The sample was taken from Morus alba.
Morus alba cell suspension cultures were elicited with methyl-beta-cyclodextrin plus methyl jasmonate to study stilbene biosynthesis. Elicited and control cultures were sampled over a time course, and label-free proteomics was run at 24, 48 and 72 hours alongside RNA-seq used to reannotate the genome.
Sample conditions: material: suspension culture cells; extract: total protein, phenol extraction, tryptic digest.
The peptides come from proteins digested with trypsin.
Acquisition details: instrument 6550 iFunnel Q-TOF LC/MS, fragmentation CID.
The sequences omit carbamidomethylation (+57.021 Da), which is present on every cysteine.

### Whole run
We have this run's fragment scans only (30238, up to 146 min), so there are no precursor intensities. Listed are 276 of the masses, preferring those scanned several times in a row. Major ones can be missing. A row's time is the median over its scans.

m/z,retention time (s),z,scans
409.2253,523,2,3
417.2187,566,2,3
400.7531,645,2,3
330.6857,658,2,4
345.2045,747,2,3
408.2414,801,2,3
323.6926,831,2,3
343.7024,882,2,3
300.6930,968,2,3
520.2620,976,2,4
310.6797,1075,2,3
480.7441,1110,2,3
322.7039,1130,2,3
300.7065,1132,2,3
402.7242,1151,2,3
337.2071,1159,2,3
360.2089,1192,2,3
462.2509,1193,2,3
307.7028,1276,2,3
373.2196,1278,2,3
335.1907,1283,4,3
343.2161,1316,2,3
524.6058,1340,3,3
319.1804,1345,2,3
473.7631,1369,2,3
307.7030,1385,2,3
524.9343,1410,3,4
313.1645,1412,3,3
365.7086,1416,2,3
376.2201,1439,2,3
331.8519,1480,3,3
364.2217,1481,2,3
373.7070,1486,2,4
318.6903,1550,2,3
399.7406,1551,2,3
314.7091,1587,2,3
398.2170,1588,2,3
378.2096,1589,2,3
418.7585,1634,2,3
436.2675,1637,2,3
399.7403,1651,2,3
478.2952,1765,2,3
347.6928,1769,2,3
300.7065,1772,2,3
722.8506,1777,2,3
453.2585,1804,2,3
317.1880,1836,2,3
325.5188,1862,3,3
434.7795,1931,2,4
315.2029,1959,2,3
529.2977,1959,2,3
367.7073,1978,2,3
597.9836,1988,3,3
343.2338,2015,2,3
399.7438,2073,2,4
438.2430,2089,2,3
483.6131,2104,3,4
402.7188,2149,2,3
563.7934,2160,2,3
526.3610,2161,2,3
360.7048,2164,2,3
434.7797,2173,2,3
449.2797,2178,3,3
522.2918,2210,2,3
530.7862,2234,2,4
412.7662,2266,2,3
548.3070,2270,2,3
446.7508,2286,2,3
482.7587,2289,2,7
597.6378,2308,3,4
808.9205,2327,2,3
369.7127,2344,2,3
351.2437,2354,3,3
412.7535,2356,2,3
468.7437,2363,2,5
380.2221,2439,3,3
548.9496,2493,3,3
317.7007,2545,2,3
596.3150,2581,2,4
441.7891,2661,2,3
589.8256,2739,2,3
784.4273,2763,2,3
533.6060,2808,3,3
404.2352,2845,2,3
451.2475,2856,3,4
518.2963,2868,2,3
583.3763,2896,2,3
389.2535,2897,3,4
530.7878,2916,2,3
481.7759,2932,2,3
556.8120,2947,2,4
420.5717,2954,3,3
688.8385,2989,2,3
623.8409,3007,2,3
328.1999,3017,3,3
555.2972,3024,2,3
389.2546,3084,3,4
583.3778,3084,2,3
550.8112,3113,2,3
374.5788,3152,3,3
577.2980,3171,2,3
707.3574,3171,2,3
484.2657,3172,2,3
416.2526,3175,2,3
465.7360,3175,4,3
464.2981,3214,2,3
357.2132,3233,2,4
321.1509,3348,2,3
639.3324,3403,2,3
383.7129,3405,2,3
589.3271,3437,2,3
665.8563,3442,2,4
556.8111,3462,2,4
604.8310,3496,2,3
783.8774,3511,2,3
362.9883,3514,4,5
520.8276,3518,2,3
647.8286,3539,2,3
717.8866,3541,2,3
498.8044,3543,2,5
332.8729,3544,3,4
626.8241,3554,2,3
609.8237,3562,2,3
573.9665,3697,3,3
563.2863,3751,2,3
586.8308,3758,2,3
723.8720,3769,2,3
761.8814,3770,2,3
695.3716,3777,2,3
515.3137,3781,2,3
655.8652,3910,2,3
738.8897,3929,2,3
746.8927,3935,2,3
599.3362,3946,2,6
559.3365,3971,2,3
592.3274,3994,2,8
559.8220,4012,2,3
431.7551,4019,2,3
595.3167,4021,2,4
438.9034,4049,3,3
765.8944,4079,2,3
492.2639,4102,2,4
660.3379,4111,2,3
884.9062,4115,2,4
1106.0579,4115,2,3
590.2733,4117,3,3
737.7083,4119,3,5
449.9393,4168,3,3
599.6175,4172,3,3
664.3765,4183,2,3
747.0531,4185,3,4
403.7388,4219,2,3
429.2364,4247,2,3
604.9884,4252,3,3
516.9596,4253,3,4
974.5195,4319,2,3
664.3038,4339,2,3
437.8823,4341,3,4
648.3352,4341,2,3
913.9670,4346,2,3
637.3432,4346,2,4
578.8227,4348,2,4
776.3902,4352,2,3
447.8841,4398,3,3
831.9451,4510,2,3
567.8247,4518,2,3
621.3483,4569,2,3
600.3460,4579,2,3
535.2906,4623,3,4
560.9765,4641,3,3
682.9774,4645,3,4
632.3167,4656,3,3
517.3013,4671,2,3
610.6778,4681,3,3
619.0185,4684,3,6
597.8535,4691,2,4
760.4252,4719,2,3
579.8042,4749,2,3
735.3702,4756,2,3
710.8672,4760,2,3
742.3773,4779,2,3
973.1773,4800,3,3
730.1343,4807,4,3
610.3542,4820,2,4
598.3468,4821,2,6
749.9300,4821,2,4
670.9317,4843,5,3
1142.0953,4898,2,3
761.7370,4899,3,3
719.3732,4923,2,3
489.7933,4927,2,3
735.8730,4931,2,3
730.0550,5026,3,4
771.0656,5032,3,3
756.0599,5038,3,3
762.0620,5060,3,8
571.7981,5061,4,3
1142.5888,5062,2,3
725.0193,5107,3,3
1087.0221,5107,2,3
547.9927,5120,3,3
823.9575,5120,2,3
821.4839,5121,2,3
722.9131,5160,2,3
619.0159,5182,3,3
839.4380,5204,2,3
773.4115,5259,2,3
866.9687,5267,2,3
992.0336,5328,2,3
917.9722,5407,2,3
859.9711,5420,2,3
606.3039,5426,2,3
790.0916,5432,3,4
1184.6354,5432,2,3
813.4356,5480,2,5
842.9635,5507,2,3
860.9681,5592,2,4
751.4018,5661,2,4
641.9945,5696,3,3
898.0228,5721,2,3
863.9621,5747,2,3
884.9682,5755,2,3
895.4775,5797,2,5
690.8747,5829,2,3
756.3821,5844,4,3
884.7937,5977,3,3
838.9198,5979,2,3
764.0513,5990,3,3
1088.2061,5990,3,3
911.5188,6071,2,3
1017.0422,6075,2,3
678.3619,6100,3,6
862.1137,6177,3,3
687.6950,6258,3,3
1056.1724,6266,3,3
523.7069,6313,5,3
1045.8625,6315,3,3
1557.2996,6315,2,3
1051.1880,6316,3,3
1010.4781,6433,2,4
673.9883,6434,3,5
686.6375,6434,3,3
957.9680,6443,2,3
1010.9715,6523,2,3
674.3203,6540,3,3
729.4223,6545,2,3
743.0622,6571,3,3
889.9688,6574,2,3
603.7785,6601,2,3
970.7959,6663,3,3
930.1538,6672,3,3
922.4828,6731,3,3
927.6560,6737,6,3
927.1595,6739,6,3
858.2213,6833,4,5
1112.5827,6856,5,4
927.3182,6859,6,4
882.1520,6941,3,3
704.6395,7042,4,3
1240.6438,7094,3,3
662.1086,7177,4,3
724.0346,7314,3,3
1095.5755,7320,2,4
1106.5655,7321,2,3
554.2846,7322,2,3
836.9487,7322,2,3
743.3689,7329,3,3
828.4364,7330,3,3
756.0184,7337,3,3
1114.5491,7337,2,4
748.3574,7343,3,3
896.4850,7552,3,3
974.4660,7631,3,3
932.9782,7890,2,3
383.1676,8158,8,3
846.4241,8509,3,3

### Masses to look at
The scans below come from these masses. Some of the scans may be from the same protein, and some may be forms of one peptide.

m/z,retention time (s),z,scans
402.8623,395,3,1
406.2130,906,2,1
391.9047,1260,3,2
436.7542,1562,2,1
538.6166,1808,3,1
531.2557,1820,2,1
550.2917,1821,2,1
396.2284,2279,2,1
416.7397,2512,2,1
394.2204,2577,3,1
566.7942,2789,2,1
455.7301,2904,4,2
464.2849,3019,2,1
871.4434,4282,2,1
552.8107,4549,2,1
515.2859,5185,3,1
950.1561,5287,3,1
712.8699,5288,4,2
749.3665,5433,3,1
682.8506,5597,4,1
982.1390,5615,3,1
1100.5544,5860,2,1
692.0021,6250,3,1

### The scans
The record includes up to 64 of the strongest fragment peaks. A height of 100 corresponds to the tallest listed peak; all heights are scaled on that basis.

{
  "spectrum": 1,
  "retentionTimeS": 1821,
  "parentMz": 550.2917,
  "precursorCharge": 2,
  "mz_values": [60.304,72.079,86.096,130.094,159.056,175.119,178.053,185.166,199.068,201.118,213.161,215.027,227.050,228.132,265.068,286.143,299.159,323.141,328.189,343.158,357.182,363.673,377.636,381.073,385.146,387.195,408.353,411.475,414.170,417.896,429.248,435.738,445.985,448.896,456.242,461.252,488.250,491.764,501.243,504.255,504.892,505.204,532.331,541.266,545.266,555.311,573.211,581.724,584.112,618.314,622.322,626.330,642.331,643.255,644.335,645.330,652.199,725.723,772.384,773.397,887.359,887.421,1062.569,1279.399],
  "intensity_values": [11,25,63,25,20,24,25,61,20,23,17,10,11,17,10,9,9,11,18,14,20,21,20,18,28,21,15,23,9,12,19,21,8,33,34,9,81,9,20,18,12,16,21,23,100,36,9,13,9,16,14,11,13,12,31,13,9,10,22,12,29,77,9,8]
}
Leading candidate: VLDGAVGTPDR (99%)
Interpreted peaks: 545.27 = y5, 488.25 = y4, 887.42 = y9, 86.10 = imm L/I, 185.17 = a2, 555.31 = b6, 456.24 = b5, 644.34 = y6, 72.08 = imm V, 175.12 = y1, 772.38 = y8, 387.20 = y3, 328.19 = b3, 213.16 = b2, 228.13 = int GAV, 343.16 = int DGAV, 626.33 = y6-H2O

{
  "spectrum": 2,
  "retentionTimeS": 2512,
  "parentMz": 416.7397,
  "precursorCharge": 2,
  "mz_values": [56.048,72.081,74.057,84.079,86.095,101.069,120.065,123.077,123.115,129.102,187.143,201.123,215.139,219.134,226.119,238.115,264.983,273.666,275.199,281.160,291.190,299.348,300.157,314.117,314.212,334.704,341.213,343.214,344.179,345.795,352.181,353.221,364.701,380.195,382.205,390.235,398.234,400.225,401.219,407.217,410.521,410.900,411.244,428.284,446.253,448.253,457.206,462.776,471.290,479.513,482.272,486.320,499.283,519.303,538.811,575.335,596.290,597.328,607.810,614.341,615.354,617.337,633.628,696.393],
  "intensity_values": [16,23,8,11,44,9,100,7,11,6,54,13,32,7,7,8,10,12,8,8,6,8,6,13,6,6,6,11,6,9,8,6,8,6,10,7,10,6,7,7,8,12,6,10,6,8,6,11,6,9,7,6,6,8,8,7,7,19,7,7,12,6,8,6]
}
Leading candidate: TIEVK(carb)VT (90%)
Interpreted peaks: 120.07 = y1, 187.14 = a2, 86.10 = imm L/I, 215.14 = b2, 72.08 = imm V, 597.33 = b5-NH3, 201.12 = y2-H2O, 390.24 = y3, 614.34 = b5, 219.13 = y2, 696.39 = b6-NH3, 499.28 = int EVK(carb)V, 471.29 = y4-H2O, 344.18 = b3

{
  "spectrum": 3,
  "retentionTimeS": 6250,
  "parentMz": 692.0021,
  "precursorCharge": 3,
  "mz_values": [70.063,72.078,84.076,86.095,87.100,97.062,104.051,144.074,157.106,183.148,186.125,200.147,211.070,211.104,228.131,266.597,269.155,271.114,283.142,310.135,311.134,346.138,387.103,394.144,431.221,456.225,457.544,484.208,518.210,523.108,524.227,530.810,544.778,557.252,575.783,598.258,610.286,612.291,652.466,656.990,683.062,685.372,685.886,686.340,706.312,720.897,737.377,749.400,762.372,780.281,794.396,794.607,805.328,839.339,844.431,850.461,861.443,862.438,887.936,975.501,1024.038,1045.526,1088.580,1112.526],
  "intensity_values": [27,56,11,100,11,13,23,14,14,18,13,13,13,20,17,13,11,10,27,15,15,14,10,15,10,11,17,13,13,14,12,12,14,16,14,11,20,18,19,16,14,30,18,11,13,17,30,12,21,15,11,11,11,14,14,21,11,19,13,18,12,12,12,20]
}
Leading candidate: YFGELMNMLNVQVQEMK (90%)
Interpreted peaks: 86.10 = imm L/I, 72.08 = imm V, 283.14 = a2, 104.05 = imm M, 762.37 = y6, 610.29 = b5, 975.50 = y8, 311.13 = b2, 844.43 = y7-NH3, 544.78 = y9^2+, 1088.58 = y9, 87.10 = imm L/I M+1, 861.44 = y7, 431.22 = y7^2+

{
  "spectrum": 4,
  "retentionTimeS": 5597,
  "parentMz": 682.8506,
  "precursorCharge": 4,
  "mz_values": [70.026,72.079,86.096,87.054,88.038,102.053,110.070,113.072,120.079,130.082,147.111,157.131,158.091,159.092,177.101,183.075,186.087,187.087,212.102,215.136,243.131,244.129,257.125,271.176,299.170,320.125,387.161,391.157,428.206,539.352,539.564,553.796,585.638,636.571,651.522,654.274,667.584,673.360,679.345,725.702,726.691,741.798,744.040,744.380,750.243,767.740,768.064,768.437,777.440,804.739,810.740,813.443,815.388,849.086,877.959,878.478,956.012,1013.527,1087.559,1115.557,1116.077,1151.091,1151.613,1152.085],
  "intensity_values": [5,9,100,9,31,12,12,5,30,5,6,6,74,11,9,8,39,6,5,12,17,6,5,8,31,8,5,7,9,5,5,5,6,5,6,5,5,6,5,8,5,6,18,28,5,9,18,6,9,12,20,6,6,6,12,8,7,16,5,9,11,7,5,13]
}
Leading candidate: no reliable match

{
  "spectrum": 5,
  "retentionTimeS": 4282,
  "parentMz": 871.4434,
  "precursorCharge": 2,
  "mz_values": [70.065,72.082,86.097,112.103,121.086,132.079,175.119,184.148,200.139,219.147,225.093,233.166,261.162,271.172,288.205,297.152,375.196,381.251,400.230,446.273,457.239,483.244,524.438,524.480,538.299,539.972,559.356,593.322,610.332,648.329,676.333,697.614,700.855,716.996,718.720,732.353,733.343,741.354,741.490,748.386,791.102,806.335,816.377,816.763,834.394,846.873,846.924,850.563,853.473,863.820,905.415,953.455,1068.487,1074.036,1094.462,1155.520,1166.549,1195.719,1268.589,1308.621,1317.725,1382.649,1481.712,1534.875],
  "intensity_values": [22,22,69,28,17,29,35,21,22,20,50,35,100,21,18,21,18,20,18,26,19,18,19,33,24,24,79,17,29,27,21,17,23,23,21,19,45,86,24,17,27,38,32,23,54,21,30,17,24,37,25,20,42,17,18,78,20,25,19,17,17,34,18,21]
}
Leading candidate: LFVGGLSYATDDQSLR (99%)
Interpreted peaks: 261.16 = b2, 741.35 = y14^2+, 1155.52 = y10, 86.10 = imm L/I, 834.39 = y7, 733.34 = y6, 1068.49 = y9, 175.12 = y1, 233.17 = a2, 1382.65 = y13, 816.38 = y7-H2O, 905.42 = y8, 72.08 = imm V, 271.17 = y2-NH3, 1268.59 = y11, 732.35 = y14-H2O^2+, 1481.71 = y14, 288.21 = y2, 1308.62 = y12-NH3

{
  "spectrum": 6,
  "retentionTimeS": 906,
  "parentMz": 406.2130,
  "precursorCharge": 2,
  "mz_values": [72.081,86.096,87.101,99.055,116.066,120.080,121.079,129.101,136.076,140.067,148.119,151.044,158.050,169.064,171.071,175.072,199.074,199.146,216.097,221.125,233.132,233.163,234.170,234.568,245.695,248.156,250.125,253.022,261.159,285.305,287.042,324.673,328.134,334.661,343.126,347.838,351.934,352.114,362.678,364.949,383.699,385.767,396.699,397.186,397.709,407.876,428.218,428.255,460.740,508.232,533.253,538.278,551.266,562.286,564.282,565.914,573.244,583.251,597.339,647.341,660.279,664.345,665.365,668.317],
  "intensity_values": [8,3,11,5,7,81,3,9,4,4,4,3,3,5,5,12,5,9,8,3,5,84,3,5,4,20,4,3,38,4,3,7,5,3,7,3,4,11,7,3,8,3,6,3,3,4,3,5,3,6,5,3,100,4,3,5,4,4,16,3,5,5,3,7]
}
Leading candidate: FISESTK (60%)
Interpreted peaks: 551.27 = y5, 233.16 = a2, 120.08 = imm F, 261.16 = b2, 248.16 = y2, 129.10 = y1-H2O, 533.25 = y5-H2O, 664.35 = y6, 86.10 = imm L/I

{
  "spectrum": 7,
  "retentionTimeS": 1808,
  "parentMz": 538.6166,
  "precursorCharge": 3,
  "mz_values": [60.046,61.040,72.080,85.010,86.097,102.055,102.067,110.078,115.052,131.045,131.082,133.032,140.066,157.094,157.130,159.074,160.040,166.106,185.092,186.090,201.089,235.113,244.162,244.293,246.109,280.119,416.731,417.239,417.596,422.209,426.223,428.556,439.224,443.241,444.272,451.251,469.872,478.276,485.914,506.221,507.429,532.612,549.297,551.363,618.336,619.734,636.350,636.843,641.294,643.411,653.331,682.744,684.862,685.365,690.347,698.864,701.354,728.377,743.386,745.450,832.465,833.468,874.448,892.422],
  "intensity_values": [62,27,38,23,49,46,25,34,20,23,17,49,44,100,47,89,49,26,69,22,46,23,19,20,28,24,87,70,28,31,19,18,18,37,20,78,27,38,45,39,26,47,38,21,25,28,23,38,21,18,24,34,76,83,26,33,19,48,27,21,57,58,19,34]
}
Leading candidate: SASPPAAAEPSVAPHPK (90%)
Interpreted peaks: 159.07 = b2, 416.73 = y8^2+, 685.37 = y14^2+ M+1, 684.86 = y14^2+, 833.47 = y8 M+1, 832.47 = y8, 728.38 = y15^2+, 532.61 = parent-H2O^3+, 102.06 = imm E, 72.08 = imm V, 478.28 = y4, 422.21 = b5-H2O, 246.11 = b3, 653.33 = b8, 636.35 = y13^2+, 244.16 = y2, 131.08 = a2

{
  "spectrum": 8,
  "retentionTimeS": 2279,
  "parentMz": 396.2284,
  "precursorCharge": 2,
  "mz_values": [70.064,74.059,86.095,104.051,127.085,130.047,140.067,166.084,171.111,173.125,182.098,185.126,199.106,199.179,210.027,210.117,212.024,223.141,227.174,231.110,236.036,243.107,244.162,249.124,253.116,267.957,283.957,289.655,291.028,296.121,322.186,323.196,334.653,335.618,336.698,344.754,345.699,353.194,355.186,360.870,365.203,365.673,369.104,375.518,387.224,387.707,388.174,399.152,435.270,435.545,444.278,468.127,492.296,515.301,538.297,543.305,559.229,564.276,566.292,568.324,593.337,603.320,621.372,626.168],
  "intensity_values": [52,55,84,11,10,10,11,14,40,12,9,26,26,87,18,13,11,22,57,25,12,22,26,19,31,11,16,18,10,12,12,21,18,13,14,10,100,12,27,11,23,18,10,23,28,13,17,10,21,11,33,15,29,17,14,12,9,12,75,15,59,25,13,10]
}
Leading candidate: TPTGLFR (70%)
Interpreted peaks: 345.70 = y6^2+, 86.10 = imm L/I, 593.34 = y5, 74.06 = a1, 70.06 = imm P, 171.11 = a2, 492.30 = y4, 199.11 = b2, 435.27 = y3, 336.70 = y6-H2O^2+, 387.71 = parent-NH3^2+, 322.19 = y2

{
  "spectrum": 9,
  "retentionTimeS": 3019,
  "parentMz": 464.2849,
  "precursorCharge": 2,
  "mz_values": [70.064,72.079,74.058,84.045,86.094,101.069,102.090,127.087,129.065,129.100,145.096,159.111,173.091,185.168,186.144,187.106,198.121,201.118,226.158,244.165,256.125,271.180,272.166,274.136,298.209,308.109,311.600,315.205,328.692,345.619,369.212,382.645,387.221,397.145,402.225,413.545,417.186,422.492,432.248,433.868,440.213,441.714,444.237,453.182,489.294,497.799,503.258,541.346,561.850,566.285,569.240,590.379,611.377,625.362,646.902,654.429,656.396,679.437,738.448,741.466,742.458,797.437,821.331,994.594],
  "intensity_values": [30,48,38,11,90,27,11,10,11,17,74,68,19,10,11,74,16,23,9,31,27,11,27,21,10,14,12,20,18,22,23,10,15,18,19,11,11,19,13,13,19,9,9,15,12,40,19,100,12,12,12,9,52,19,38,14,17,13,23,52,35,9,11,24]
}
Leading candidate: SVSIPVVAR (90%)
Interpreted peaks: 541.35 = y5, 86.09 = imm L/I, 187.11 = b2, 159.11 = a2, 741.47 = y7, 72.08 = imm V, 70.06 = imm P, 256.13 = b3-H2O, 369.21 = b4-H2O, 274.14 = b3, 387.22 = b4, 654.43 = y6, 271.18 = y5^2+

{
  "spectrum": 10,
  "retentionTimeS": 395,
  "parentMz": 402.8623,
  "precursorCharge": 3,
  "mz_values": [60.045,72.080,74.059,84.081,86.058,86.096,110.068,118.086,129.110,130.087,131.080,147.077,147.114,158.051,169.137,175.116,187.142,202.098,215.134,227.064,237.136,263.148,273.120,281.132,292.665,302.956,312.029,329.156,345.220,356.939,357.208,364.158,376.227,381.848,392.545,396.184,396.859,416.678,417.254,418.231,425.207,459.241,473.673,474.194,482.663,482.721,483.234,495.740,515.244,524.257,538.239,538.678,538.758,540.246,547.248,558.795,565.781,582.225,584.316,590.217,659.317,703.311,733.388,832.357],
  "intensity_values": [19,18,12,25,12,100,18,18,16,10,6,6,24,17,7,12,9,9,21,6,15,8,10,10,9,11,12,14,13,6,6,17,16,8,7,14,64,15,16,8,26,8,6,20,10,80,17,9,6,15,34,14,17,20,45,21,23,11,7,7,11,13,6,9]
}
Leading candidate: LEDHEAHVEK (80%)
Interpreted peaks: 86.10 = imm L/I, 482.72 = y8^2+, 396.86 = parent-H2O^3+, 547.25 = y9^2+, 538.24 = y9-H2O^2+, 425.21 = y7^2+, 84.08 = imm K-NH3, 147.11 = y1, 215.13 = a2, 72.08 = imm V, 110.07 = imm H, 416.68 = b7^2+, 74.06 = y1^2+, 130.09 = y1-NH3, 832.36 = b7, 357.21 = y3-H2O

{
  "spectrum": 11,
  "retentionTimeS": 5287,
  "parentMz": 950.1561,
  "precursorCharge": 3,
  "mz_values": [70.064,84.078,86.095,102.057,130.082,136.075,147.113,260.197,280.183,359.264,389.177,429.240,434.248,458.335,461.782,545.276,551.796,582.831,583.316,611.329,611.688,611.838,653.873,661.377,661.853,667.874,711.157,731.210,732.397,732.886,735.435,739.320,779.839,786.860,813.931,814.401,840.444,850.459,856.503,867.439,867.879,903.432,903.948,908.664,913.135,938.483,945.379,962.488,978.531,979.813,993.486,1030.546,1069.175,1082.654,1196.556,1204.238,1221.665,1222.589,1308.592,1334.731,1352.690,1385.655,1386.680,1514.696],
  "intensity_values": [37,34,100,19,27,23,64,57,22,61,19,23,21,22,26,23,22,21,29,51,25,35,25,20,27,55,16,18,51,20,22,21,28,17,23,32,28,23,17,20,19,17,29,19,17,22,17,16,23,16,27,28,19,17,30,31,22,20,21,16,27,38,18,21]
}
Leading candidate: KPAHIFLDELGIEYDEQDNYVVIK (99%)
Interpreted peaks: 86.10 = imm L/I, 147.11 = y1, 359.26 = y3, 260.20 = y2, 667.87 = b12^2+, 732.40 = b13^2+, 611.33 = b11^2+, 1385.66 = y11, 70.06 = imm P, 814.40 = y13^2+, 813.93 = b14^2+, 850.46 = y7, 978.53 = y8, 545.28 = y9-H2O^2+, 136.08 = imm Y, 458.34 = y4, 1221.67 = b11, 735.44 = y6, 582.83 = b10^2+, 434.25 = b4, 1514.70 = y12, 1222.59 = y10, 1334.73 = b12

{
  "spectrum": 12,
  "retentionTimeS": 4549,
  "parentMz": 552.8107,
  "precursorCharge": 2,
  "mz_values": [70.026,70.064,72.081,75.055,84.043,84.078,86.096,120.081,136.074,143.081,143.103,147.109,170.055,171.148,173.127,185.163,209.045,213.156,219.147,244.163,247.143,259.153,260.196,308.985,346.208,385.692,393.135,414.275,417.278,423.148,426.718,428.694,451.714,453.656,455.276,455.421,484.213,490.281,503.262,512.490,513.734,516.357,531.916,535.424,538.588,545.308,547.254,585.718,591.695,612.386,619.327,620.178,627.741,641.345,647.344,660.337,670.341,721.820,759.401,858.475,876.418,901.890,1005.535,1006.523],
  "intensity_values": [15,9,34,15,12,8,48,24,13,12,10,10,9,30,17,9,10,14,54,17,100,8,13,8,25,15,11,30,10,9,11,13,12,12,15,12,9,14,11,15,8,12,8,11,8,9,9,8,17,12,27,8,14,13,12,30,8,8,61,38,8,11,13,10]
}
Leading candidate: VFVVDMPGLK (99%)
Interpreted peaks: 247.14 = b2, 759.40 = y7, 219.15 = a2, 86.10 = imm L/I, 858.48 = y8, 72.08 = imm V, 414.28 = y4, 660.34 = y6, 346.21 = b3, 120.08 = imm F, 260.20 = y2, 1005.54 = y9, 70.06 = imm P, 545.31 = y5

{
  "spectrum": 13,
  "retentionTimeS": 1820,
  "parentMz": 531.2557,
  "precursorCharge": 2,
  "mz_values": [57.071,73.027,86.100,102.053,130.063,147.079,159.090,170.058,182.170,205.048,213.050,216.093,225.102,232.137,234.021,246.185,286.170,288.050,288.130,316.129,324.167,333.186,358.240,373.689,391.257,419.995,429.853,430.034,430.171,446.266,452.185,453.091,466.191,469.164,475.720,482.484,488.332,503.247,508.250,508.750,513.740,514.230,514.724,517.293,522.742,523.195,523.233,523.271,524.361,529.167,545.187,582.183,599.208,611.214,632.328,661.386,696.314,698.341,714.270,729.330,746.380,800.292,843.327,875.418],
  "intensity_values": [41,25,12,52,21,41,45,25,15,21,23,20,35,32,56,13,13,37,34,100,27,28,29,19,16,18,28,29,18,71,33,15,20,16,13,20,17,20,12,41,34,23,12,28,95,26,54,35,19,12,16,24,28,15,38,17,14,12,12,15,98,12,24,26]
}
Leading candidate: WENDAITGR (99%)
Interpreted peaks: 316.13 = b2, 746.38 = y7, 522.74 = parent-NH3^2+, 446.27 = y4, 102.05 = imm E, 159.09 = imm W, 632.33 = y6, 288.13 = a2, 232.14 = y2, 333.19 = y3, 599.21 = b5-NH3, 875.42 = y8, 373.69 = y7^2+, 430.17 = b3, 545.19 = b4, 729.33 = b6

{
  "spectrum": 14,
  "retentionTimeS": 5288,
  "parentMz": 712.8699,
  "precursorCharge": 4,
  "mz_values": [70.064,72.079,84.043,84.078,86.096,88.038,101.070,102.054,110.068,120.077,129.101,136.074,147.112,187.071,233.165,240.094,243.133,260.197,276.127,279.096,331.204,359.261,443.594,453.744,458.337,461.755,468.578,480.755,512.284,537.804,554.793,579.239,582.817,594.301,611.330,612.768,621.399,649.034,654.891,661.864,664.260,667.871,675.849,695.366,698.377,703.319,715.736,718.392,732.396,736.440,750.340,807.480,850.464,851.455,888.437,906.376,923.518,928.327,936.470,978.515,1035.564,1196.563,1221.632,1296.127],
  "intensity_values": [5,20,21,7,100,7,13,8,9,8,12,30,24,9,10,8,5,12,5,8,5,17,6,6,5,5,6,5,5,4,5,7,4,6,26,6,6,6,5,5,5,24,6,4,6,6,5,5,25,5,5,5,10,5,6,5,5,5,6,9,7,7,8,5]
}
Same neutral mass as scan 11, in a different charge state and at about the same time. Recurring here: that scan's b12^2+, b13^2+, y1, y2, y3, y4, y7 and y8.
Leading candidate: KPAHIFLDELGIEYDEQDNYVVIK (99%)
Interpreted peaks: 86.10 = imm L/I, 136.07 = imm Y, 611.33 = b11^2+, 732.40 = b13^2+, 147.11 = y1, 667.87 = b12^2+, 84.04 = imm E-H2O, 72.08 = imm V, 359.26 = y3, 101.07 = imm Q, 129.10 = y1-H2O, 260.20 = y2, 850.46 = y7, 110.07 = imm H, 978.52 = y8, 279.10 = int YD, 102.05 = imm E, 120.08 = imm F, 1221.63 = b11, 88.04 = imm D, 621.40 = y5, 480.76 = y8-H2O^2+, 458.34 = y4, 70.06 = imm P, 461.76 = b8^2+, 807.48 = b7, 243.13 = int EL, 582.82 = b10^2+

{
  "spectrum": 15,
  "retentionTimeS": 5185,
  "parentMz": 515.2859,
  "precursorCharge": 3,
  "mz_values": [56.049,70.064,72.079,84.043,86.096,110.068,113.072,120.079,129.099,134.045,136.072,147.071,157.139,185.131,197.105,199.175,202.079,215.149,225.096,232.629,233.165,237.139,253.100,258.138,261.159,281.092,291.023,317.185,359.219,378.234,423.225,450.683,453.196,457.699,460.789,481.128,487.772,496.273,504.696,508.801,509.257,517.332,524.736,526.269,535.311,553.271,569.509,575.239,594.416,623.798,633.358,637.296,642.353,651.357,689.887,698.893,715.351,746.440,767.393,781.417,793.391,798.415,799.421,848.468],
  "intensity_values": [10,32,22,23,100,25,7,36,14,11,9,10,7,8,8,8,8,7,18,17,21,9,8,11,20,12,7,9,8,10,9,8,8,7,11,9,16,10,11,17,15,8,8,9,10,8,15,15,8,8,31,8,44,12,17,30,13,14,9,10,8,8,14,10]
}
Leading candidate: FLVDHSVIPLFEK (90%)
Interpreted peaks: 86.10 = imm L/I, 642.35 = y11^2+, 120.08 = imm F, 70.06 = imm P, 633.36 = y5, 698.89 = y12^2+, 84.04 = imm E-H2O, 72.08 = imm V, 233.17 = a2, 261.16 = b2, 689.89 = y12-H2O^2+, 746.44 = y6, 535.31 = y9^2+, 423.23 = y3, 317.19 = y5^2+, 798.42 = b7

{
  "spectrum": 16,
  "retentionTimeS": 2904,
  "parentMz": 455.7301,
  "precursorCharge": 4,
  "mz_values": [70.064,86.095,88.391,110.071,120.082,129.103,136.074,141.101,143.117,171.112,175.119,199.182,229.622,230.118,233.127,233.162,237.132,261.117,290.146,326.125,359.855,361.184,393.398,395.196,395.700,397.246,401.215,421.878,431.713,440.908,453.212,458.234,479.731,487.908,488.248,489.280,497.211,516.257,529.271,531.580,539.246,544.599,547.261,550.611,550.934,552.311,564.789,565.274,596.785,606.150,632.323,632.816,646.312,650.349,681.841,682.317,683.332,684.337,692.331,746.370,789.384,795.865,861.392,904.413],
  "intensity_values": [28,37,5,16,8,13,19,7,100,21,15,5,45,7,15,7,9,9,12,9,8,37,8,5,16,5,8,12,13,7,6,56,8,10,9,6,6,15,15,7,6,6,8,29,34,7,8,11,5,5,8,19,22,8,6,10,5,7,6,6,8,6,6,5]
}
Leading candidate: GLGMHVIAHDPYAPADR (70%) / GLGMHIVAHDPYAPADR (15%)
Different peptides fit this precursor.
Interpreted peaks, assuming the first: 143.12 = a2, 458.23 = y4, 229.62 = y4^2+, 361.18 = y3, 86.10 = imm L/I, 550.61 = y15^3+, 70.06 = imm P, 646.31 = b12^2+, 171.11 = b2, 136.07 = imm Y, 110.07 = imm H, 516.26 = b10^2+, 175.12 = y1, 529.27 = y5, 290.15 = y2, 487.91 = y13^3+, 326.13 = int GMH, 237.13 = int HV, 789.38 = y7, 564.79 = b11^2+, 692.33 = y6, 681.84 = b13^2+, 395.20 = y7^2+, 904.41 = y8

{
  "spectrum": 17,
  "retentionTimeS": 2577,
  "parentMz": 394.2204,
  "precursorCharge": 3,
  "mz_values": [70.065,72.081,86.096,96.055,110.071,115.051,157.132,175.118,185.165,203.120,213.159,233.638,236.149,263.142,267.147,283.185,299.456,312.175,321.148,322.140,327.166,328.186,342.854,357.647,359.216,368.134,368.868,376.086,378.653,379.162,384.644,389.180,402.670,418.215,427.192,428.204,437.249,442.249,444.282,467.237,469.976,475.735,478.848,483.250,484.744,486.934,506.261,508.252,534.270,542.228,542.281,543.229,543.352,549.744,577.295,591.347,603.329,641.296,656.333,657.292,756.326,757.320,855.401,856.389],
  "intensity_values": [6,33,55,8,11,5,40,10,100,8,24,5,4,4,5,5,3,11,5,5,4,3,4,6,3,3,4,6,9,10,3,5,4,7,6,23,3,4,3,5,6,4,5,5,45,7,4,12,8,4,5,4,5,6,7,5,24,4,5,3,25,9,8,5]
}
Leading candidate: IVIVDVDDHR (90%)
Interpreted peaks: 185.17 = a2, 86.10 = imm L/I, 484.74 = y8^2+, 72.08 = imm V, 756.33 = y6, 213.16 = b2, 428.20 = y7^2+, 110.07 = imm H, 312.18 = y2, 175.12 = y1, 534.27 = y9^2+, 855.40 = y7, 321.15 = y5^2+, 542.23 = y4, 641.30 = y5, 475.74 = y8-H2O^2+, 328.19 = int IVD

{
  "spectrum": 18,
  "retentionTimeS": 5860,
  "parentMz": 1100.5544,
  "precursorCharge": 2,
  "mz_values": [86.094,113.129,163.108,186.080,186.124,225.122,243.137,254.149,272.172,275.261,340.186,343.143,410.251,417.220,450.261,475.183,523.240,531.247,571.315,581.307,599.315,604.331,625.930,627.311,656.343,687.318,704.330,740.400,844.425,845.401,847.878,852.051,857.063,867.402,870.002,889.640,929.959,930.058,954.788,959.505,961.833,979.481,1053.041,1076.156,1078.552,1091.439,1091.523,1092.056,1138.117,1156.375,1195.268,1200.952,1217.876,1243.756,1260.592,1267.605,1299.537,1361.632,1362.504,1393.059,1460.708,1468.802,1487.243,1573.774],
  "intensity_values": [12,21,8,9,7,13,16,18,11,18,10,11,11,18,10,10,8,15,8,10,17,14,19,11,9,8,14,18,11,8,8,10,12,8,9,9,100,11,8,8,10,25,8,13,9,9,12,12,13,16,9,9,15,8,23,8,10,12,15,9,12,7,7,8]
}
Leading candidate: EIVPGMIVTGMEVAEIDGSPR (90%)
Interpreted peaks: 929.96 = y18^2+, 979.48 = y19^2+, 1260.59 = y12, 740.40 = b7, 254.15 = int VPG, 243.14 = b2, 531.25 = y5, 225.12 = b2-H2O, 1092.06 = parent-NH3^2+, 86.09 = imm L/I, 1361.63 = y13, 1460.71 = y14, 272.17 = y2, 627.31 = b6, 844.43 = y8, 1573.77 = y15

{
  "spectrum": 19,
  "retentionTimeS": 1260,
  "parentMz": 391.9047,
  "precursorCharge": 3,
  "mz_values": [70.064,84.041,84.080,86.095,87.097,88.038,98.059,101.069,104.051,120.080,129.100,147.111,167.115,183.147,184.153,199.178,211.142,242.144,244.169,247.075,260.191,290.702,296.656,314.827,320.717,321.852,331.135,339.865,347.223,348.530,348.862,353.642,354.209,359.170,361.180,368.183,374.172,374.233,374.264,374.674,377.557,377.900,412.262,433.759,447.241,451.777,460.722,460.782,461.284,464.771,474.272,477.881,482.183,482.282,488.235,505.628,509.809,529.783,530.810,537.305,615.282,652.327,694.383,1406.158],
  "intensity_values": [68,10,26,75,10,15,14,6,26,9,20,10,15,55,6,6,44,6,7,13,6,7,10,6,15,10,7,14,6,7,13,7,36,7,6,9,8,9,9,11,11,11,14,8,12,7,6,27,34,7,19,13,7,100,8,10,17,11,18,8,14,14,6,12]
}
Leading candidate: LPPPEPK(carb)KPK (45%) / LPPPEPKK(carb)PK (40%)
Positional isomers that this scan does not fully resolve.
Interpreted peaks, assuming the first: 482.28 = y8^2+, 86.10 = imm L/I, 70.06 = imm P, 183.15 = a2, 211.14 = b2, 354.21 = y9^3+, 84.08 = imm K-NH3, 530.81 = y9^2+, 320.72 = y5^2+, 147.11 = y1, 87.10 = imm L/I M+1, 433.76 = y7^2+, 244.17 = y2

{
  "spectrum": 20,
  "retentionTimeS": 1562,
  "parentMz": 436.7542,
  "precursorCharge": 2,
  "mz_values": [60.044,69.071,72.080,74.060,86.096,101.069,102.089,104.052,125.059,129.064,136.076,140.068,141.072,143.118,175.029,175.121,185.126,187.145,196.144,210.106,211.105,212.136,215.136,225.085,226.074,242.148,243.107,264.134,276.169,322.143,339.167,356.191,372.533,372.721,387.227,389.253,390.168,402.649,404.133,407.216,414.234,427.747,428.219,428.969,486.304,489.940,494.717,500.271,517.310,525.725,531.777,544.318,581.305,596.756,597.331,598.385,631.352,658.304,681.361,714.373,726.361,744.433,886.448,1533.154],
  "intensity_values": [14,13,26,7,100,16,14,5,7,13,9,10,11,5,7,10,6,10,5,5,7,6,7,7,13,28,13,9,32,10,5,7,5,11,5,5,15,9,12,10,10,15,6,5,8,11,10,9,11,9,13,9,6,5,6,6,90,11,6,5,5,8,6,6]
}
Leading candidate: AAVNQLTR (95%)
Interpreted peaks: 86.10 = imm L/I, 631.35 = y5, 276.17 = y2, 242.15 = b3, 72.08 = imm V, 427.75 = parent-H2O^2+, 243.11 = int NQ, 517.31 = y4, 175.12 = y1, 74.06 = imm T, 356.19 = b4, 597.33 = b6, 681.36 = b7-NH3, 389.25 = y3, 339.17 = b4-NH3

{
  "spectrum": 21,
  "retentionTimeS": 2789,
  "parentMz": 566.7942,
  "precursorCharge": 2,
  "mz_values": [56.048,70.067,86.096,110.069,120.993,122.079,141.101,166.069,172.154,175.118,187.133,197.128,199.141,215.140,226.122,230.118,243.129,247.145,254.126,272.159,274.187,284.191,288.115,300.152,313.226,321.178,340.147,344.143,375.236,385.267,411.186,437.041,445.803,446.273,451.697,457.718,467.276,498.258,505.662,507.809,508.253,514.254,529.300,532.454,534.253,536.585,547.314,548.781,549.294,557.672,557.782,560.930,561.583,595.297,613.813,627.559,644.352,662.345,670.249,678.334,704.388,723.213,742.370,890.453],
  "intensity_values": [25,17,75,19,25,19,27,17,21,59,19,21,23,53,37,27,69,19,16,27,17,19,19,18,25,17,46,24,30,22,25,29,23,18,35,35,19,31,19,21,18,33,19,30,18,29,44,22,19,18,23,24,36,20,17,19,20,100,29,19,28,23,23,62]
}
Leading candidate: ELDLDTATVR (99%)
Interpreted peaks: 662.35 = y6, 86.10 = imm L/I, 243.13 = b2, 890.45 = y8, 175.12 = y1, 215.14 = a2, 340.15 = b3-H2O, 547.31 = y5, 375.24 = y3, 272.16 = int ATV, 344.14 = int DLD, 557.78 = parent-H2O^2+, 529.30 = y5-H2O, 446.27 = y4, 274.19 = y2

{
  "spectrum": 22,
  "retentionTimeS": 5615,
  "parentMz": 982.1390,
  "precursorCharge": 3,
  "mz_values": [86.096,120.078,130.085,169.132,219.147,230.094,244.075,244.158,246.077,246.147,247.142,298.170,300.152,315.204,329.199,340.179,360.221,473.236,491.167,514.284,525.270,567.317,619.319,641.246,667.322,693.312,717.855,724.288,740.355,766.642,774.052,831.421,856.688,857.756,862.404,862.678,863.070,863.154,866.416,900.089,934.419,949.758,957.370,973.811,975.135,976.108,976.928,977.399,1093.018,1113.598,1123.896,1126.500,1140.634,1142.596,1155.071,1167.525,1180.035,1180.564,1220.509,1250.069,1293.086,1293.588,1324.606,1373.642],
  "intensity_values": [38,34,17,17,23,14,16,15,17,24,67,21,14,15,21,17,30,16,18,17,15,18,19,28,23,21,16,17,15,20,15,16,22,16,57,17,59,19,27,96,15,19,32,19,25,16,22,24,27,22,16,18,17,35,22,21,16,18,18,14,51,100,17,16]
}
Leading candidate: unassigned

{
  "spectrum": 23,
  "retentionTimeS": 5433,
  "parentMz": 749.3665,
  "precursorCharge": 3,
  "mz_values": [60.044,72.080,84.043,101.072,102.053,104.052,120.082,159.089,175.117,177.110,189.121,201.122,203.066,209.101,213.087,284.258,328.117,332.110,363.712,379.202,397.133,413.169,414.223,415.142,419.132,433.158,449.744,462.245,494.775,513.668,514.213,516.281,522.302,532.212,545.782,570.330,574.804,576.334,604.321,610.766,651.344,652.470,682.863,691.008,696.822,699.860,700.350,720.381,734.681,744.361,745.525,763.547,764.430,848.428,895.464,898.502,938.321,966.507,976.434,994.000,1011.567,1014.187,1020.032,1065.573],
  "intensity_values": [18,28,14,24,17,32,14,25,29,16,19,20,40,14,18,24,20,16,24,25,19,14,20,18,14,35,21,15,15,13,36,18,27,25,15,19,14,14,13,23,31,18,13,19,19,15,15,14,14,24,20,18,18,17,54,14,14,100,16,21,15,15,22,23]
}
Leading candidate: no reliable match

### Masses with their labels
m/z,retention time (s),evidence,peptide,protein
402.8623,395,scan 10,LEDHEAHVEK (uncertain),"Thioredoxin-like protein Clot (W9QYW1), if the peptide is right"
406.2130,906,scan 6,FISESTK (uncertain),"Thioredoxin-like protein Clot (W9QYW1), if the peptide is right"
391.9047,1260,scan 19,LPPPEPK(carb)KPK (site uncertain),SHSP domain-containing protein (W9QZZ7)
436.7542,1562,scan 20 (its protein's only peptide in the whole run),AAVNQLTR,Tropinone reductase-like protein (W9QFZ8) (rests on one peptide)
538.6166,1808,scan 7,SASPPAAAEPSVAPHPK,Peroxisomal membrane protein PEX14 (W9RQB1)
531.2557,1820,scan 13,WENDAITGR,Thioredoxin-like protein Clot (W9QYW1)
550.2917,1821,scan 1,VLDGAVGTPDR,Poly(RC)-binding protein 3 (W9SIR6)
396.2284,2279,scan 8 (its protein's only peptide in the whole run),TPTGLFR (uncertain),"Plant/F25P12-18 protein (W9R2R6), if the peptide is right (rests on one peptide)"
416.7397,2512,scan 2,TIEVK(carb)VT,SHSP domain-containing protein (W9QZZ7)
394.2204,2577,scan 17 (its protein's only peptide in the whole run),IVIVDVDDHR,L-idonate 5-dehydrogenase (W9RVC1) (rests on one peptide)
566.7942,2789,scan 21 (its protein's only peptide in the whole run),ELDLDTATVR,Alpha-L-fucosidase 2 (W9QW37) (rests on one peptide)
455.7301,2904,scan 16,GLGMHVIAHDPYAPADR (uncertain),"D-3-phosphoglycerate dehydrogenase (W9RY65), if the peptide is right"
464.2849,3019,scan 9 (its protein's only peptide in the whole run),SVSIPVVAR,Putative pyridoxal biosynthesis protein (W9R6F5) (rests on one peptide)
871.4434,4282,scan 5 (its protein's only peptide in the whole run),LFVGGLSYATDDQSLR,Glycine-rich RNA-binding protein 2 (W9SKJ8) (rests on one peptide)
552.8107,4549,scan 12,VFVVDMPGLK,SHSP domain-containing protein (W9QZZ7)
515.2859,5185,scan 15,FLVDHSVIPLFEK,Poly(RC)-binding protein 3 (W9SIR6)
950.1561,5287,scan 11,KPAHIFLDELGIEYDEQDNYVVIK,THI1
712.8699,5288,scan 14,KPAHIFLDELGIEYDEQDNYVVIK,THI1
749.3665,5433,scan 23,unlabelled,-
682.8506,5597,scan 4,unlabelled,-
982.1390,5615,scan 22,unlabelled,-
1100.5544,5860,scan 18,EIVPGMIVTGMEVAEIDGSPR,THI1
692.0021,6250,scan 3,YFGELMNMLNVQVQEMK,Peroxisomal membrane protein PEX14 (W9RQB1)

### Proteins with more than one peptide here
- Scans 1 and 15: 2 peptides of Poly(RC)-binding protein 3 (L484_005636, W9SIR6, Morus notabilis). These scans cover residues 123-133 and 250-262 of its 474 residues.
- Scans 2, 12 and 19: 3 peptides of SHSP domain-containing protein (L484_003777, W9QZZ7, Morus notabilis). These scans cover residues 62-71 and 143-159 of its 159 residues.
- Scans 3 and 7: 2 peptides of Peroxisomal membrane protein PEX14 (L484_015016, W9RQB1, Morus notabilis). These scans cover residues 248-264 and 322-338 of its 541 residues.
- Scans 11, 14 and 18: 2 peptides of Thiamine thiazole synthase, chloroplastic (THI1, W9S2E9, Morus notabilis). These scans cover residues 140-163 and 278-298 of its 353 residues.